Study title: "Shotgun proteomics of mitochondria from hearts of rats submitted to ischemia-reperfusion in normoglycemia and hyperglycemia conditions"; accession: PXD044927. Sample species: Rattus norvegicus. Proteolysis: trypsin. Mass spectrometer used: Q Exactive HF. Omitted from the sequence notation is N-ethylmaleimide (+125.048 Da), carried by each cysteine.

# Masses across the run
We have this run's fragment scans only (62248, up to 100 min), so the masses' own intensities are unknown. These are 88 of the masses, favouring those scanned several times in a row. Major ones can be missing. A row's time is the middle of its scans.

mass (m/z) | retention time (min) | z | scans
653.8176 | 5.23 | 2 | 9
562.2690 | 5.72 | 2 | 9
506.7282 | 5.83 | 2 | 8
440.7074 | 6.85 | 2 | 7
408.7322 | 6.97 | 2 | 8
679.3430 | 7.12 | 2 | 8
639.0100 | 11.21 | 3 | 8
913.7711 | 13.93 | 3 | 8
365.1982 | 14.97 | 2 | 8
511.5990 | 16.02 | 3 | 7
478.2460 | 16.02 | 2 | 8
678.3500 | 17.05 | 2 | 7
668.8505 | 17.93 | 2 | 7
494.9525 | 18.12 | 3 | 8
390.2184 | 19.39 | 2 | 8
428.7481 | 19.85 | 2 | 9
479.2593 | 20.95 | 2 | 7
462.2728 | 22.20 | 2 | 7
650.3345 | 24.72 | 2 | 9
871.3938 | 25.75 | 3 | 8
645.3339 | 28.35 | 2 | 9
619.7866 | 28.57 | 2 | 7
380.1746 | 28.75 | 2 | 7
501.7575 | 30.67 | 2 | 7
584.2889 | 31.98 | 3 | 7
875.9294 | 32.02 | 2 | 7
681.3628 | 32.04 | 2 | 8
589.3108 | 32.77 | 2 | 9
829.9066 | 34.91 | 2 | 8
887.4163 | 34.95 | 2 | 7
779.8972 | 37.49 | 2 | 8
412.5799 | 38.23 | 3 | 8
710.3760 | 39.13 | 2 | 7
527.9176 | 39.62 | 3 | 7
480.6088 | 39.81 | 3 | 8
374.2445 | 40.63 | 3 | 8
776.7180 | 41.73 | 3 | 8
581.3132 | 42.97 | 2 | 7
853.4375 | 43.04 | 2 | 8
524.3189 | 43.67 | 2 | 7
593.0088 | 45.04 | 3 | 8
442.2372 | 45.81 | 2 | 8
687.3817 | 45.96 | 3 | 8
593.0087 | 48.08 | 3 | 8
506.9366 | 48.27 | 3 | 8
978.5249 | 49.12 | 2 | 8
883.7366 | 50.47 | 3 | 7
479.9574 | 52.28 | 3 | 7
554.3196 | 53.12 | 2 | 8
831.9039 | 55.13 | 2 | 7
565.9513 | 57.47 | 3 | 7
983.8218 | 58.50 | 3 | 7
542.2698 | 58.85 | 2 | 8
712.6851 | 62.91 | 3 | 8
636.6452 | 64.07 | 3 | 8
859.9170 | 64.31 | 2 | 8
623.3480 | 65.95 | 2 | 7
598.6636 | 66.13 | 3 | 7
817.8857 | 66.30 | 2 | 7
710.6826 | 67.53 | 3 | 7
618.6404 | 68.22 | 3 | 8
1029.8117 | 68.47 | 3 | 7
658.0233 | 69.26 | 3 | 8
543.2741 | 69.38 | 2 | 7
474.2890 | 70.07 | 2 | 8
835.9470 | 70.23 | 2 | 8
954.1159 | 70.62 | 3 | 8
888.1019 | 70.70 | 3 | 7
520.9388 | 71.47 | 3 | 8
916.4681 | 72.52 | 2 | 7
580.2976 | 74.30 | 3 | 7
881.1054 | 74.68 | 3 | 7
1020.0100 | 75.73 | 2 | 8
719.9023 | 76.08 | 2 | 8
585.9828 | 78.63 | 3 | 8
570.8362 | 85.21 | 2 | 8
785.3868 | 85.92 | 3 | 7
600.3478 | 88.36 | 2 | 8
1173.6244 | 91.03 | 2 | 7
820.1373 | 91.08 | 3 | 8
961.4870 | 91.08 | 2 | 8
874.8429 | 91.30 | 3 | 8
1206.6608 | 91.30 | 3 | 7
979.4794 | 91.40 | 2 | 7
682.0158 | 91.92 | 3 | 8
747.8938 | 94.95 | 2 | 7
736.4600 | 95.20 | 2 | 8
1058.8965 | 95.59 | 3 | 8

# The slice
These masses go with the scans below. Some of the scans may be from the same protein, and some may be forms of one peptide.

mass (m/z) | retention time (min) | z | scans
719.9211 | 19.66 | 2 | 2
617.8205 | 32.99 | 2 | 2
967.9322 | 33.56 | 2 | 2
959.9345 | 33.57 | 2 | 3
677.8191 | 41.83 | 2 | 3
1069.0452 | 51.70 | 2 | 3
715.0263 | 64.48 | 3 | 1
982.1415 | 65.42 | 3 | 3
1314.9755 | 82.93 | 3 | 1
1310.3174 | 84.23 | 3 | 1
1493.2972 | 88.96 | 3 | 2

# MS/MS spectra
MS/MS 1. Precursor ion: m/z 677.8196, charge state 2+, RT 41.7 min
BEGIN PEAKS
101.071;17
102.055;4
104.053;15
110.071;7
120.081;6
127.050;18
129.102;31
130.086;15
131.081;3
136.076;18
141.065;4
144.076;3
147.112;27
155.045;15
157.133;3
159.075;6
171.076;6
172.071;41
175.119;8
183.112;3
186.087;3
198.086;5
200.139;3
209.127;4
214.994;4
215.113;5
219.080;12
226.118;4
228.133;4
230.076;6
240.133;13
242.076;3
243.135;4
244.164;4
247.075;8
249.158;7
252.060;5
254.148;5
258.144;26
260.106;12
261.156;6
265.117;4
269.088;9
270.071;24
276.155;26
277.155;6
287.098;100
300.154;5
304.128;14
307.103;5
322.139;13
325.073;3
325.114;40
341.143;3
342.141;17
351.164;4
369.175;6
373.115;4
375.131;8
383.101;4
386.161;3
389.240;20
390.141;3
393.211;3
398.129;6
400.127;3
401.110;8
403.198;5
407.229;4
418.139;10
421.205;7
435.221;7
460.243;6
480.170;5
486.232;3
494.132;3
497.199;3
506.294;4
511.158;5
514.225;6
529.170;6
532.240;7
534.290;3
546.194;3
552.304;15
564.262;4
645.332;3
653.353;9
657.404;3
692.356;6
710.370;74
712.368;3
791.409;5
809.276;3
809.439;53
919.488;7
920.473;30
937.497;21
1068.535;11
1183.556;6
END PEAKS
Candidate sequences: {"GNDMQVGTYIEK": "99%"}
Peak identities: 287.098 [b3], 710.370 [y6], 809.439 [y7], 172.071 [b2], 129.102 [y1-H2O], 920.473 [y8-NH3], 147.112 [y1], 258.144 [y2-H2O], 276.155 [y2], 270.071 [b3-NH3], 937.497 [y8], 389.240 [y3], 136.076 [immonium Y], 101.071 [immonium Q], 552.304 [y4], 130.086 [y1-NH3], 104.053 [immonium M], 155.045 [b2-NH3], 304.128 [int. GTY-H2O], 322.139 [int. GTY], 219.080 [int. DM-CO], 260.106 [int. MQ], 1068.535 [y9], 418.139 [b4], 269.088 [b3-H2O], 653.353 [y5], 247.075 [int. DM], 375.131 [int. DMQ], 401.110 [b4-NH3], 919.488 [y8-H2O], 435.221 [int. GTYI], 421.205 [int. VGTY], 249.158 [int. YI-CO], 460.243 [y8-H2O²⁺], 277.155 [int. YI], 1183.556 [y10], 230.076 [int. ND], 529.170 [b5-NH3], 159.075 [int. GT], 692.356 [y6-H2O], 102.055 [immonium E], 141.065 [int. GT-H2O], 228.133 [int. QV], 243.135 [int. IE], 265.117 [int. TY], 390.141 [a4], 534.290 [y4-H2O], 131.081 [int. GT-CO], 200.139 [int. QV-CO], 400.127 [b4-H2O], 546.194 [b5], 144.076 [a2]

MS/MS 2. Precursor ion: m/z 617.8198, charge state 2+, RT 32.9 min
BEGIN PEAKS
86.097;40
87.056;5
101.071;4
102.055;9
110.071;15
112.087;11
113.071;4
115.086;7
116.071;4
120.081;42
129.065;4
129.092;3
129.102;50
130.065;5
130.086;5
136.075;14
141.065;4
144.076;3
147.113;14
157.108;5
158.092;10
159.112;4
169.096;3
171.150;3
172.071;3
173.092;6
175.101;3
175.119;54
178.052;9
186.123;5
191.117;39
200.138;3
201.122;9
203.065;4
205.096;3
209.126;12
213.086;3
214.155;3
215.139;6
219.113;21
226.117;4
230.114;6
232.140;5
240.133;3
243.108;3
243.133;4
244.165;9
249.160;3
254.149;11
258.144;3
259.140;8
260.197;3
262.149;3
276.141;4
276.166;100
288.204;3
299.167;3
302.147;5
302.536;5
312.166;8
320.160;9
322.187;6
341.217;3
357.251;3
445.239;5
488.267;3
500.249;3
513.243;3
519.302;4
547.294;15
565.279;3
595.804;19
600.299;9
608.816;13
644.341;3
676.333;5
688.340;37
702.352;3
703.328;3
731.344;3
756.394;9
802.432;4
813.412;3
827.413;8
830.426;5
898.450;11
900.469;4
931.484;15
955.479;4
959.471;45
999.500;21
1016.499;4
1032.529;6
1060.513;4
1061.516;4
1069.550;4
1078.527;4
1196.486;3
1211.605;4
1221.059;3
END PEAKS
Candidate sequences: {"AFTARPWETR": "99%"}
Peak identities: 276.166 [y2], 175.119 [y1], 959.471 [b8], 120.081 [immonium F], 191.117 [a2], 688.340 [y5], 219.113 [b2], 999.500 [y8-NH3], 547.294 [b5], 608.816 [prec-H2O²⁺], 112.087 [immonium R-NH3], 898.450 [y7-NH3], 158.092 [y1-NH3], 102.055 [immonium E], 320.160 [b3], 827.413 [y6-NH3], 259.140 [y2-NH3], 173.092 [int. TA], 1032.529 [a9], 830.426 [b7], 302.147 [b3-H2O], 157.108 [y1-H2O], 1061.516 [b9 isotope], 519.302 [a5], 802.432 [a7], 1060.513 [b9], 813.412 [b7-NH3], 500.249 [y8-NH3²⁺]

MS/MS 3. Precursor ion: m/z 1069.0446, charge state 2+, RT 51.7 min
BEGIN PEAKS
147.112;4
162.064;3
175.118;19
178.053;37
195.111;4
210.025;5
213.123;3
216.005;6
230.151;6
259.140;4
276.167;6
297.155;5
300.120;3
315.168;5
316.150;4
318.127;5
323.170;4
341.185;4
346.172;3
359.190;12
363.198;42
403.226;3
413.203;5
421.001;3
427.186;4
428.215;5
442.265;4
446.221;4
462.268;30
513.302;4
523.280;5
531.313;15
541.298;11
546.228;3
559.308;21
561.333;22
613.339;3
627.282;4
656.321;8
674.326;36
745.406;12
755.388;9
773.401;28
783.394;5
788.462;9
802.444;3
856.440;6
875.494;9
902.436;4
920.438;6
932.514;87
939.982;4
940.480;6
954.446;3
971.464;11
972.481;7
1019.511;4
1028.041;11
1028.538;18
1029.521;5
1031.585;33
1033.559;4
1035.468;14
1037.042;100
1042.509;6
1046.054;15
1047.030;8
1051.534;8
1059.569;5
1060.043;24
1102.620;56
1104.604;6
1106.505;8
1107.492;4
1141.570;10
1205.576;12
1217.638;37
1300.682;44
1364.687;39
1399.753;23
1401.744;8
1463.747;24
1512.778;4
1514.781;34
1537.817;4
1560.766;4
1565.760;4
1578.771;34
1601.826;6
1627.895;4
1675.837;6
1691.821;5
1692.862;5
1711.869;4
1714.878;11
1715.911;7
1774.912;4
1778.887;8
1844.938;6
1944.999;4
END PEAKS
Candidate sequences: {"KTESIDVM(+15.99)DAVGSNIVVSTR": "99%"}
Peak identities: 1037.042 [prec-CH4SO²⁺], 932.514 [y9], 1102.620 [y11], 1300.682 [y13-CH4SO], 363.198 [y3], 1364.687 [y13], 1217.638 [y12], 674.326 [b6], 1578.771 [y15], 1514.781 [y15-CH4SO], 1031.585 [y10], 462.268 [y4], 773.401 [b7], 1463.747 [y14], 1060.043 [prec-H2O²⁺], 1399.753 [y14-CH4SO], 561.333 [y5], 559.308 [b5], 175.118 [y1], 531.313 [a5], 1035.468 [b9], 1205.576 [b11], 745.406 [a7], 359.190 [b3], 971.464 [b9-CH4SO], 541.298 [b5-H2O], 1141.570 [b11-CH4SO], 875.494 [y8], 788.462 [y7], 755.388 [b7-H2O], 1106.505 [b10], 656.321 [b6-H2O], 1778.887 [y17], 230.151 [b2], 856.440 [b8-CH4SO], 1675.837 [b16], 920.438 [b8], 1042.509 [b10-CH4SO], 276.167 [y2], 315.168 [int. SNI], 318.127 [int. TES], 428.215 [b4-H2O], 297.155 [int. SNI-H2O], 446.221 [b4], 1774.912 [b17], 341.185 [b3-H2O], 259.140 [y2-NH3], 316.150 [int. SID], 1560.766 [y15-H2O], 902.436 [b8-H2O], 346.172 [y3-NH3], 213.123 [b2-NH3], 300.120 [int. TES-H2O]

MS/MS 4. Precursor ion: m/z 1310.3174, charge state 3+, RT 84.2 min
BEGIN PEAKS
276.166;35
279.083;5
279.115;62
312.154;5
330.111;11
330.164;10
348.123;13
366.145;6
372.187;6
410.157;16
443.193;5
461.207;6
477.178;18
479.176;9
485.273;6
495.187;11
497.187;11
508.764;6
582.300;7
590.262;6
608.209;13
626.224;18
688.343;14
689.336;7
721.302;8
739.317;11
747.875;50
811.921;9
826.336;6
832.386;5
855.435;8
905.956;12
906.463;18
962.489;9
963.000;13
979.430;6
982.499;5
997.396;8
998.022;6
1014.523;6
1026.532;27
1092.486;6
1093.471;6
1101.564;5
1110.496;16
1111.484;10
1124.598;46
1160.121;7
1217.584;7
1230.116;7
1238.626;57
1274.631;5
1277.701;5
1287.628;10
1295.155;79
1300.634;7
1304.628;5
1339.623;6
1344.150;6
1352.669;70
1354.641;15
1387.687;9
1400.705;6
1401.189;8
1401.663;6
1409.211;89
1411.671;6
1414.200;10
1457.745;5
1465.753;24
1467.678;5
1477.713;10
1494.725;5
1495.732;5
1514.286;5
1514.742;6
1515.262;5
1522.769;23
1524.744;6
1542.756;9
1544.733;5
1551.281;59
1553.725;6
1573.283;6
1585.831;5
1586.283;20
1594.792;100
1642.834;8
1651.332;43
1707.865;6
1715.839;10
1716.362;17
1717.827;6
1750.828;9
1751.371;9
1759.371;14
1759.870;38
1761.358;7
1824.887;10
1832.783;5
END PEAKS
Candidate sequences: {"MFMSELSGNIIDICPVGALTSKPYAFTARPWETR via the M+2 peak": "99%"}
Peak identities: 1594.792 [y28²⁺], 1409.211 [y24²⁺], 1295.155 [y22²⁺], 1352.669 [y23²⁺], 279.115 [b2], 1551.281 [y27²⁺], 1238.626 [y21²⁺], 747.875 [y12²⁺], 1124.598 [y20²⁺], 1651.332 [y29²⁺], 1759.870 [y31²⁺ isotope], 276.166 [y2], 1026.532 [y18²⁺], 1465.753 [y25²⁺], 1522.769 [y26²⁺], 1586.283 [y28-NH3²⁺], 626.224 [b5], 906.463 [y15²⁺ isotope], 1110.496 [b10], 410.157 [b3], 688.343 [y5], 1759.371 [y31²⁺], 608.209 [b5-H2O], 905.956 [y15²⁺], 739.317 [b6], 495.187 [int. FMSE], 497.187 [b4], 1824.887 [y32²⁺], 330.164 [int. SEL], 1477.713 [y12-NH3], 1715.839 [y30²⁺], 962.489 [y16²⁺], 811.921 [y13²⁺], 1542.756 [y27-NH3²⁺], 479.176 [b4-H2O], 855.435 [y14²⁺], 721.302 [b6-H2O], 997.396 [b9], 1642.834 [y29-NH3²⁺], 582.300 [y9²⁺], 1230.116 [y21-NH3²⁺], 1217.584 [y10-NH3], 998.022 [y17²⁺], 366.145 [int. FMS], 508.764 [y8²⁺], 372.187 [int. LSGN], 1092.486 [b10-H2O], 1400.705 [y24-NH3²⁺], 1344.150 [y23-NH3²⁺], 826.336 [b7], 1093.471 [b10-NH3], 1495.732 [y12 isotope], 1585.831 [y28-H2O²⁺], 1494.725 [y12], 1514.286 [y26-NH3²⁺], 312.154 [int. SEL-H2O]

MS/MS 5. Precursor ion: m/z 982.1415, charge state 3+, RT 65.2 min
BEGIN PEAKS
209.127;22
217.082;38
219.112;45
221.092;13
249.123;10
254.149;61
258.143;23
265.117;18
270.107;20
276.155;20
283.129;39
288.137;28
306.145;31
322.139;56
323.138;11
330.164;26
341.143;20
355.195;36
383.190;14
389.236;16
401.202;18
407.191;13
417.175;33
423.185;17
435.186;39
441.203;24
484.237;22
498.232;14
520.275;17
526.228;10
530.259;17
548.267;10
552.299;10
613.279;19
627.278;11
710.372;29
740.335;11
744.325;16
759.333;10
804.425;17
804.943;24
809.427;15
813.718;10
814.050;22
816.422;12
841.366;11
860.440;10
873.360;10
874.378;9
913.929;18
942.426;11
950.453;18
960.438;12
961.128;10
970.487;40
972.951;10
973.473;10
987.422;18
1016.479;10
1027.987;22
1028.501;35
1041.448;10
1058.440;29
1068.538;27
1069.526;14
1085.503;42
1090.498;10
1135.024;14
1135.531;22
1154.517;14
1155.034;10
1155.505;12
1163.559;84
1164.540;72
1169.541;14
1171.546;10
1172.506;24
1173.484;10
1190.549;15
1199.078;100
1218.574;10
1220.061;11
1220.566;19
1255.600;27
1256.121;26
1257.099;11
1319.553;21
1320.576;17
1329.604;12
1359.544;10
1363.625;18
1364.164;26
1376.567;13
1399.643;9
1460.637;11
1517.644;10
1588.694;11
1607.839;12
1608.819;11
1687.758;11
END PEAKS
Compared with scan 1, this peptide measures about 1589.78 Da heavier. Shared peaks include scan 1's y2, y3, y4, y6, y7 and y9.
Candidate sequences: {"FASEIAGVDDLGTTGRGNDMQVGTYIEK": "99%"}
Peak identities: 1199.078 [y23²⁺], 1163.559 [y22²⁺], 322.139 [int. GTY], 219.112 [b2], 1085.503 [y20²⁺], 970.487 [y18²⁺], 435.186 [b4], 417.175 [b4-H2O], 306.145 [b3], 710.372 [y6], 288.137 [b3-H2O], 1255.600 [y24²⁺], 1068.538 [y9], 330.164 [int. SEI], 258.143 [y2-H2O], 1135.531 [y21²⁺ isotope], 1027.987 [y19²⁺], 276.155 [y2], 401.202 [int. ASEI], 913.929 [y17²⁺], 1363.625 [y26²⁺], 987.422 [b10-H2O], 520.275 [a5], 530.259 [b5-H2O], 389.236 [y3], 809.427 [y7], 1190.549 [y23-NH3²⁺], 1135.024 [y21²⁺], 407.191 [a4], 552.299 [y4], 548.267 [b5], 1155.034 [y22-NH3²⁺], 1399.643 [b27²⁺]

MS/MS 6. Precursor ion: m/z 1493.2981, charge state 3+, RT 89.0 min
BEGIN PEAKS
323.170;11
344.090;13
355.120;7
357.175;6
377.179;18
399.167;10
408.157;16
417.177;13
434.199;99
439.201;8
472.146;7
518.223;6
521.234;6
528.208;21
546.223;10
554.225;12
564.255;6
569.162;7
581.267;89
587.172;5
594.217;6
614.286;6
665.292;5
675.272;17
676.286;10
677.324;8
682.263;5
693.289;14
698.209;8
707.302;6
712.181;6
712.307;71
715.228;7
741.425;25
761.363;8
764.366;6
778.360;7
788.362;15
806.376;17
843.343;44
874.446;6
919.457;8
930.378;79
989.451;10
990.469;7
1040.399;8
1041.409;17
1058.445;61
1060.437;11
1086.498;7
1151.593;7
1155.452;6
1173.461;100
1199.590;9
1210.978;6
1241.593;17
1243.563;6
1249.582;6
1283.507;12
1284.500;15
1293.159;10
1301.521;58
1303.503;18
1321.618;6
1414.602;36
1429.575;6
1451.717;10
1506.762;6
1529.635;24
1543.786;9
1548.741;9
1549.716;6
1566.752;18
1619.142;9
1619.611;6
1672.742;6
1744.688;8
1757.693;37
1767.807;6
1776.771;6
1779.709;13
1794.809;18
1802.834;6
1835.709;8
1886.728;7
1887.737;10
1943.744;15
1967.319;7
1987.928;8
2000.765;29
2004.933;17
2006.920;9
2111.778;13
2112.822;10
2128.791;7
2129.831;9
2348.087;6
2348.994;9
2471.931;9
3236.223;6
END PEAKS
Candidate sequences: {"EGVMEFLLANHPLDCPICDQGGECDLQDQSMMFGSDR via the M+2 peak": "80%", "EGVMEFLLANHPLDCPICDQ(+0.98)GGECDLQDQSMMFGSDR via the M+1 peak": "20%"}
Peak identities for the first candidate: 1173.461 [y10], 434.199 [y4], 581.267 [y5], 930.378 [y8], 712.307 [y6], 1058.445 [y9], 1301.521 [y11], 843.343 [y7], 1757.693 [y14], 1414.602 [y12], 2000.765 [y17], 1529.635 [y13], 528.208 [b5-H2O], 1794.809 [b15], 377.179 [y3], 1566.752 [b14], 2004.933 [b17], 675.272 [b6-H2O], 1241.593 [b11], 806.376 [b7], 1041.409 [y9-NH3], 408.157 [int. MEF], 1284.500 [y11-NH3], 788.362 [b7-H2O], 1943.744 [y16], 693.289 [b6], 2111.778 [y18-NH3], 344.090 [int. DC], 417.177 [b4], 1283.507 [y11-H2O], 554.225 [int. PLDC], 1451.717 [b13], 1887.737 [y15 isotope], 399.167 [b4-H2O], 546.223 [b5], 2471.931 [y20], 1548.741 [b14-H2O], 439.201 [int. CPI], 1987.928 [b17-NH3], 919.457 [b8], 1886.728 [y15], 472.146 [int. CDQ], 1549.716 [b14-NH3], 357.175 [int. DLQ], 518.223 [a5], 1155.452 [y10-H2O], 1321.618 [b12-NH3], 764.366 [int. PLDCPI], 665.292 [a6]

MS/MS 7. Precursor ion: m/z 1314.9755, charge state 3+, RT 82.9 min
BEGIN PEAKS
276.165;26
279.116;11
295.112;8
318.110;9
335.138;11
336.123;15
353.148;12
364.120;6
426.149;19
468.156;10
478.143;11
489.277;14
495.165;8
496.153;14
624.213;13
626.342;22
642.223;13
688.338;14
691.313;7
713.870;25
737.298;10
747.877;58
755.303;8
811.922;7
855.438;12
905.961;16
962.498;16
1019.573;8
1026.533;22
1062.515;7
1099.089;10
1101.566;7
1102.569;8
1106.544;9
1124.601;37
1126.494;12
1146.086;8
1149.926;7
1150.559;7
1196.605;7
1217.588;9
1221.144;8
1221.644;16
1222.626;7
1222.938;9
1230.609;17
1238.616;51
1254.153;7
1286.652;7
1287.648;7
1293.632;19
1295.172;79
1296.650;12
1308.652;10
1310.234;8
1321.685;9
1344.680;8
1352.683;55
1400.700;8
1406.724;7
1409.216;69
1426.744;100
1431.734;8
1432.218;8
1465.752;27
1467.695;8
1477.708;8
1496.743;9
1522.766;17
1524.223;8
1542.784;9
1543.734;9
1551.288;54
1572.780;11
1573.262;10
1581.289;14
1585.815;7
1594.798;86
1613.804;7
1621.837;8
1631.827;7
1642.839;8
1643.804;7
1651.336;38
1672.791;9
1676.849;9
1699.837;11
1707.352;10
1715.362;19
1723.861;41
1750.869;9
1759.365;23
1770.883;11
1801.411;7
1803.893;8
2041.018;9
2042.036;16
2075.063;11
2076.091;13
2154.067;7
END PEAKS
Candidate sequences: {"MFM(+15.99)SELSGNIIDICPVGALTSKPYAFTARPWETR": "85%", "M(+15.99)FMSELSGNIIDICPVGALTSKPYAFTARPWETR": "15%"}
Peak identities for the first candidate: 1594.798 [y28²⁺], 1295.172 [y22²⁺], 1409.216 [y24²⁺], 747.877 [y12²⁺], 1352.683 [y23²⁺], 1551.288 [y27²⁺], 1238.616 [y21²⁺], 1651.336 [y29²⁺], 1124.601 [y20²⁺], 1465.752 [y25²⁺], 276.165 [y2], 1759.365 [y31²⁺], 1026.533 [y18²⁺], 1293.632 [prec-CH4SO³⁺], 426.149 [b3], 1522.766 [y26²⁺], 905.961 [y15²⁺], 962.498 [y16²⁺], 688.338 [y5], 642.223 [b5], 624.213 [b5-H2O], 1126.494 [b10], 855.438 [y14²⁺], 279.116 [b2], 1707.352 [y30-NH3²⁺], 737.298 [b6-H2O], 1750.869 [y31-NH3²⁺], 1217.588 [y10-NH3], 1542.784 [y27-NH3²⁺], 1676.849 [b30²⁺], 1642.839 [y29-NH3²⁺], 295.112 [int. FM(+15.99)], 1477.708 [y12-NH3], 495.165 [b4-H2O], 1400.700 [y24-NH3²⁺], 1467.695 [b13], 755.303 [b6], 811.922 [y13²⁺], 1585.815 [y28-H2O²⁺], 691.313 [b6-CH4SO], 1286.652 [y22-NH3²⁺]

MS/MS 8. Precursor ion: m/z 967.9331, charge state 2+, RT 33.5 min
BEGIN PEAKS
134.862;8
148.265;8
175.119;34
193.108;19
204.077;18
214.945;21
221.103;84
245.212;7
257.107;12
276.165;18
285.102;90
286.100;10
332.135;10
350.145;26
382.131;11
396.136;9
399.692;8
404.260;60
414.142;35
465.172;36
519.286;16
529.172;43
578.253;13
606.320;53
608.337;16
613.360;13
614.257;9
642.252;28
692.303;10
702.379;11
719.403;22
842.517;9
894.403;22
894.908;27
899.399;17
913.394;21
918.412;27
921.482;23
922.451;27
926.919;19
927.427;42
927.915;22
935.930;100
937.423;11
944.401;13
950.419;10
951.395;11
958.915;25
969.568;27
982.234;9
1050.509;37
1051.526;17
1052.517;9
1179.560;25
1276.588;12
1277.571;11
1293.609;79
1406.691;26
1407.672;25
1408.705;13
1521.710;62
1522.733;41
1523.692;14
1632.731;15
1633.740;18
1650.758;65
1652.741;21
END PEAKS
Candidate sequences: {"M(+15.99)HEDINEEW(+15.99)ISDKTR": "90%"}
Peak identities: 935.930 [prec-CH4SO²⁺], 285.102 [b2], 221.103 [b2-CH4SO], 1293.609 [y10], 1650.758 [y13], 1521.710 [y12], 404.260 [y3], 606.320 [y5], 529.172 [b4], 1050.509 [y8], 465.172 [b4-CH4SO], 414.142 [b3], 175.119 [y1], 642.252 [b5], 894.908 [y14²⁺ isotope], 350.145 [b3-CH4SO], 1406.691 [y11], 1179.560 [y9], 958.915 [prec-H2O²⁺], 921.482 [y7], 719.403 [y6], 894.403 [y14²⁺], 276.165 [y2], 1633.740 [y13-NH3], 519.286 [y4], 1632.731 [y13-H2O], 578.253 [b5-CH4SO], 1276.588 [y10-NH3], 257.107 [a2], 702.379 [y6-NH3], 382.131 [int. HED], 396.136 [b3-H2O], 614.257 [a5]

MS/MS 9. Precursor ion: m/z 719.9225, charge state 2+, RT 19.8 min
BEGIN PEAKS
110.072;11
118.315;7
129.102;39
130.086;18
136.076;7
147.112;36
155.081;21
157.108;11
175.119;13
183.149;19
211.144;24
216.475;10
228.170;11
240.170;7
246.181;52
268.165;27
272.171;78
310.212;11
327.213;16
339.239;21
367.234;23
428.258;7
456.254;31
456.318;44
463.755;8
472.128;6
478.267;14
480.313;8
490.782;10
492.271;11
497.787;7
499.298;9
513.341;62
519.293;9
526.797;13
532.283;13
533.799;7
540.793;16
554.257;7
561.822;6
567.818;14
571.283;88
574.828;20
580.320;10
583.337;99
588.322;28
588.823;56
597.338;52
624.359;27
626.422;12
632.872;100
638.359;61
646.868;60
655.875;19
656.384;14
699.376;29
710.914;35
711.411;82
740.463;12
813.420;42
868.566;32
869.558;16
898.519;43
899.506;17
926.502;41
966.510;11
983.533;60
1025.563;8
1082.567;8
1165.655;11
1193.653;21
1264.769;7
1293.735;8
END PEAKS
Candidate sequences: {"RAVEDKNIGPLVK": "99%"}
Peak identities: 632.872 [y12-H2O²⁺], 571.283 [b5], 711.411 [prec-NH3²⁺], 513.341 [y5], 638.359 [b12-NH3²⁺], 646.868 [b12²⁺], 983.533 [b9], 588.823 [b11-NH3²⁺], 597.338 [b11²⁺], 246.181 [y2], 456.318 [y4], 813.420 [b7], 926.502 [b8], 129.102 [y1-H2O], 147.112 [y1], 710.914 [prec-H2O²⁺], 868.566 [y8], 456.254 [b4], 699.376 [b6], 588.322 [b11-H2O²⁺], 268.165 [int. IGP], 211.144 [int. PL], 367.234 [int. GPLV], 1193.653 [b11], 155.081 [int. GP], 183.149 [int. PL-CO], 130.086 [y1-NH3], 540.793 [b10²⁺], 327.213 [b3], 532.283 [b10-NH3²⁺], 626.422 [y6], 740.463 [y7], 228.170 [y2-H2O], 492.271 [b9²⁺], 310.212 [int. PLV], 966.510 [b9-NH3], 463.755 [b8²⁺], 554.257 [b5-NH3], 428.258 [a4]

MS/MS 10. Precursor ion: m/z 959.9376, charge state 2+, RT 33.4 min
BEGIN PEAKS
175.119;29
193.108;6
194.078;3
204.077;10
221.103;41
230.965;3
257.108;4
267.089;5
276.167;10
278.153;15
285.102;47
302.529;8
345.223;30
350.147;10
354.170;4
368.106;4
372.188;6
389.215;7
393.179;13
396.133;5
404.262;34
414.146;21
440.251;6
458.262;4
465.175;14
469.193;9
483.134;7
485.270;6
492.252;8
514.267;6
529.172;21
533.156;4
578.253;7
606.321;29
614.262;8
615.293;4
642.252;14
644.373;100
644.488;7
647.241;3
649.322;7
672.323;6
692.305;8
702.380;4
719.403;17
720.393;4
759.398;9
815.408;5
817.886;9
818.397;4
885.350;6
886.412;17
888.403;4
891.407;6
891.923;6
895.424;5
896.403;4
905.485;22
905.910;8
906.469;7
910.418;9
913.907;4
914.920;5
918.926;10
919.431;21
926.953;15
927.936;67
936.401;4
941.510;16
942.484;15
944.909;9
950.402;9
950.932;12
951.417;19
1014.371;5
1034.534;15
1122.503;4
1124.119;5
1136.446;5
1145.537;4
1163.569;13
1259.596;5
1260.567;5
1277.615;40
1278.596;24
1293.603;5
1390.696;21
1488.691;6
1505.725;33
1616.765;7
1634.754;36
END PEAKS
Compared with scan 8, the neutral mass is about 15.99 Da lighter. The peaks in common include scan 8's b3, b4, b5, y1, y2, y3, y5 and y6. Moved by the same mass: scan 8's y7 to 905.485, y8 to 1034.534, y9 to 1163.569, y10 to 1277.615, y11 to 1390.696.
Candidate sequences: {"M(+15.99)HEDINEEWISDKTR": "99%"}
Peak identities: 927.936 [prec-CH4SO²⁺], 285.102 [b2], 221.103 [b2-CH4SO], 1277.615 [y10], 1634.754 [y13], 404.262 [y3], 1505.725 [y12], 175.119 [y1], 606.321 [y5], 905.485 [y7], 414.146 [b3], 529.172 [b4], 1390.696 [y11], 951.417 [prec-NH3²⁺], 719.403 [y6], 886.412 [y14²⁺], 1034.534 [y8], 465.175 [b4-CH4SO], 642.252 [b5], 1163.569 [y9], 950.932 [prec-H2O²⁺], 350.147 [b3-CH4SO], 276.167 [y2], 817.886 [y13²⁺], 692.305 [b6-CH4SO], 614.262 [a5], 578.253 [b5-CH4SO], 1616.765 [y13-H2O], 1488.691 [y12-NH3], 1259.596 [y10-H2O], 396.133 [b3-H2O], 267.089 [b2-H2O], 257.108 [a2], 702.380 [y6-NH3]

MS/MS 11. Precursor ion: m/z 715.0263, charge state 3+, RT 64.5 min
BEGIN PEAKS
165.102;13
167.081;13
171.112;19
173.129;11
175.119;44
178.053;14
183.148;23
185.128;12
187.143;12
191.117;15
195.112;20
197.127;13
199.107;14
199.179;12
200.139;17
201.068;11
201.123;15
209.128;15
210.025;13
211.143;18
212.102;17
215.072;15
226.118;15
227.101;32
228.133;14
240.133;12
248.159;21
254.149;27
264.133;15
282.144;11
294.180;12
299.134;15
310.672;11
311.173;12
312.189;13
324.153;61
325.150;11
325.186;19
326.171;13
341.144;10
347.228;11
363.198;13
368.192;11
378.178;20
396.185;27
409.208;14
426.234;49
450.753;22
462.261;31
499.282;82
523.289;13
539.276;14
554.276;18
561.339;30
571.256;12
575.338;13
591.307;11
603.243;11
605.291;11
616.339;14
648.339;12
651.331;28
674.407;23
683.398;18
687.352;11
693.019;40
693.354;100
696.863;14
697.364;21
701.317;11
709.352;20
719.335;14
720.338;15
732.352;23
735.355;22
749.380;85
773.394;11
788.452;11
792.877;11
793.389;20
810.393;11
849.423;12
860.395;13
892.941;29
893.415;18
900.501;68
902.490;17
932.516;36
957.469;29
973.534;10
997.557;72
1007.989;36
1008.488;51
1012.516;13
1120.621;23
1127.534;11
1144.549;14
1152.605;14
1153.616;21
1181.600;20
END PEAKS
Compared with scan 3, the neutral mass is about 5.98 Da heavier. Shared peaks include that scan's b7, y1, y3, y4, y5, y7 and y9.
Candidate sequences: {"KTESIDVMDAVGSNIVVSTR plus a sodium ion in place of a proton (+21.982 Da), site not determined": "90%"}
Peak identities: 1008.488 [y19²⁺ isotope], 175.119 [y1], 1007.989 [y19²⁺], 932.516 [y9], 462.261 [y4], 561.339 [y5], 892.941 [y17²⁺], 957.469 [y18²⁺], 674.407 [y6], 709.352 [prec-NH3³⁺], 363.198 [y3], 849.423 [y16²⁺], 792.877 [y15²⁺], 788.452 [y7], 773.394 [b7]

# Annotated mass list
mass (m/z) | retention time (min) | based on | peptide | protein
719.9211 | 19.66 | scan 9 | RAVEDKNIGPLVK | Ndufs1
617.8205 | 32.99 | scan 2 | AFTARPWETR | Ndufs1
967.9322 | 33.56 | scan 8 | M(+15.99)HEDINEEW(+15.99)ISDKTR | Ndufs1
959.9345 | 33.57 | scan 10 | M(+15.99)HEDINEEWISDKTR | Ndufs1
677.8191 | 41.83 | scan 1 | GNDMQVGTYIEK | Ndufs1
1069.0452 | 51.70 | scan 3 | KTESIDVM(+15.99)DAVGSNIVVSTR | Ndufs1
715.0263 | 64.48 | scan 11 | KTESIDVMDAVGSNIVVSTR plus a sodium ion in place of a proton (+21.982 Da), site not determined | Ndufs1
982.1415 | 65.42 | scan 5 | FASEIAGVDDLGTTGRGNDMQVGTYIEK | Ndufs1
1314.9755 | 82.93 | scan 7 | MFM(+15.99)SELSGNIIDICPVGALTSKPYAFTARPWETR (site uncertain) | Ndufs1
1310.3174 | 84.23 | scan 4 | MFMSELSGNIIDICPVGALTSKPYAFTARPWETR via the M+2 peak | Ndufs1
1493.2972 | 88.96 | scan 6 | EGVMEFLLANHPLDCPICDQGGECDLQDQSMMFGSDR via the M+2 peak (uncertain) | Ndufs1

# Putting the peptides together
- Scans 1, 2, 3, 4, 5, 6, 7, 8, 9, 10 and 11: 8 peptides of NADH-ubiquinone oxidoreductase 75 kDa subunit, mitochondrial (Ndufs1, Q66HF1). These scans cover residues 114-150, 158-170, 185-266 and 277-291 of its 727 residues.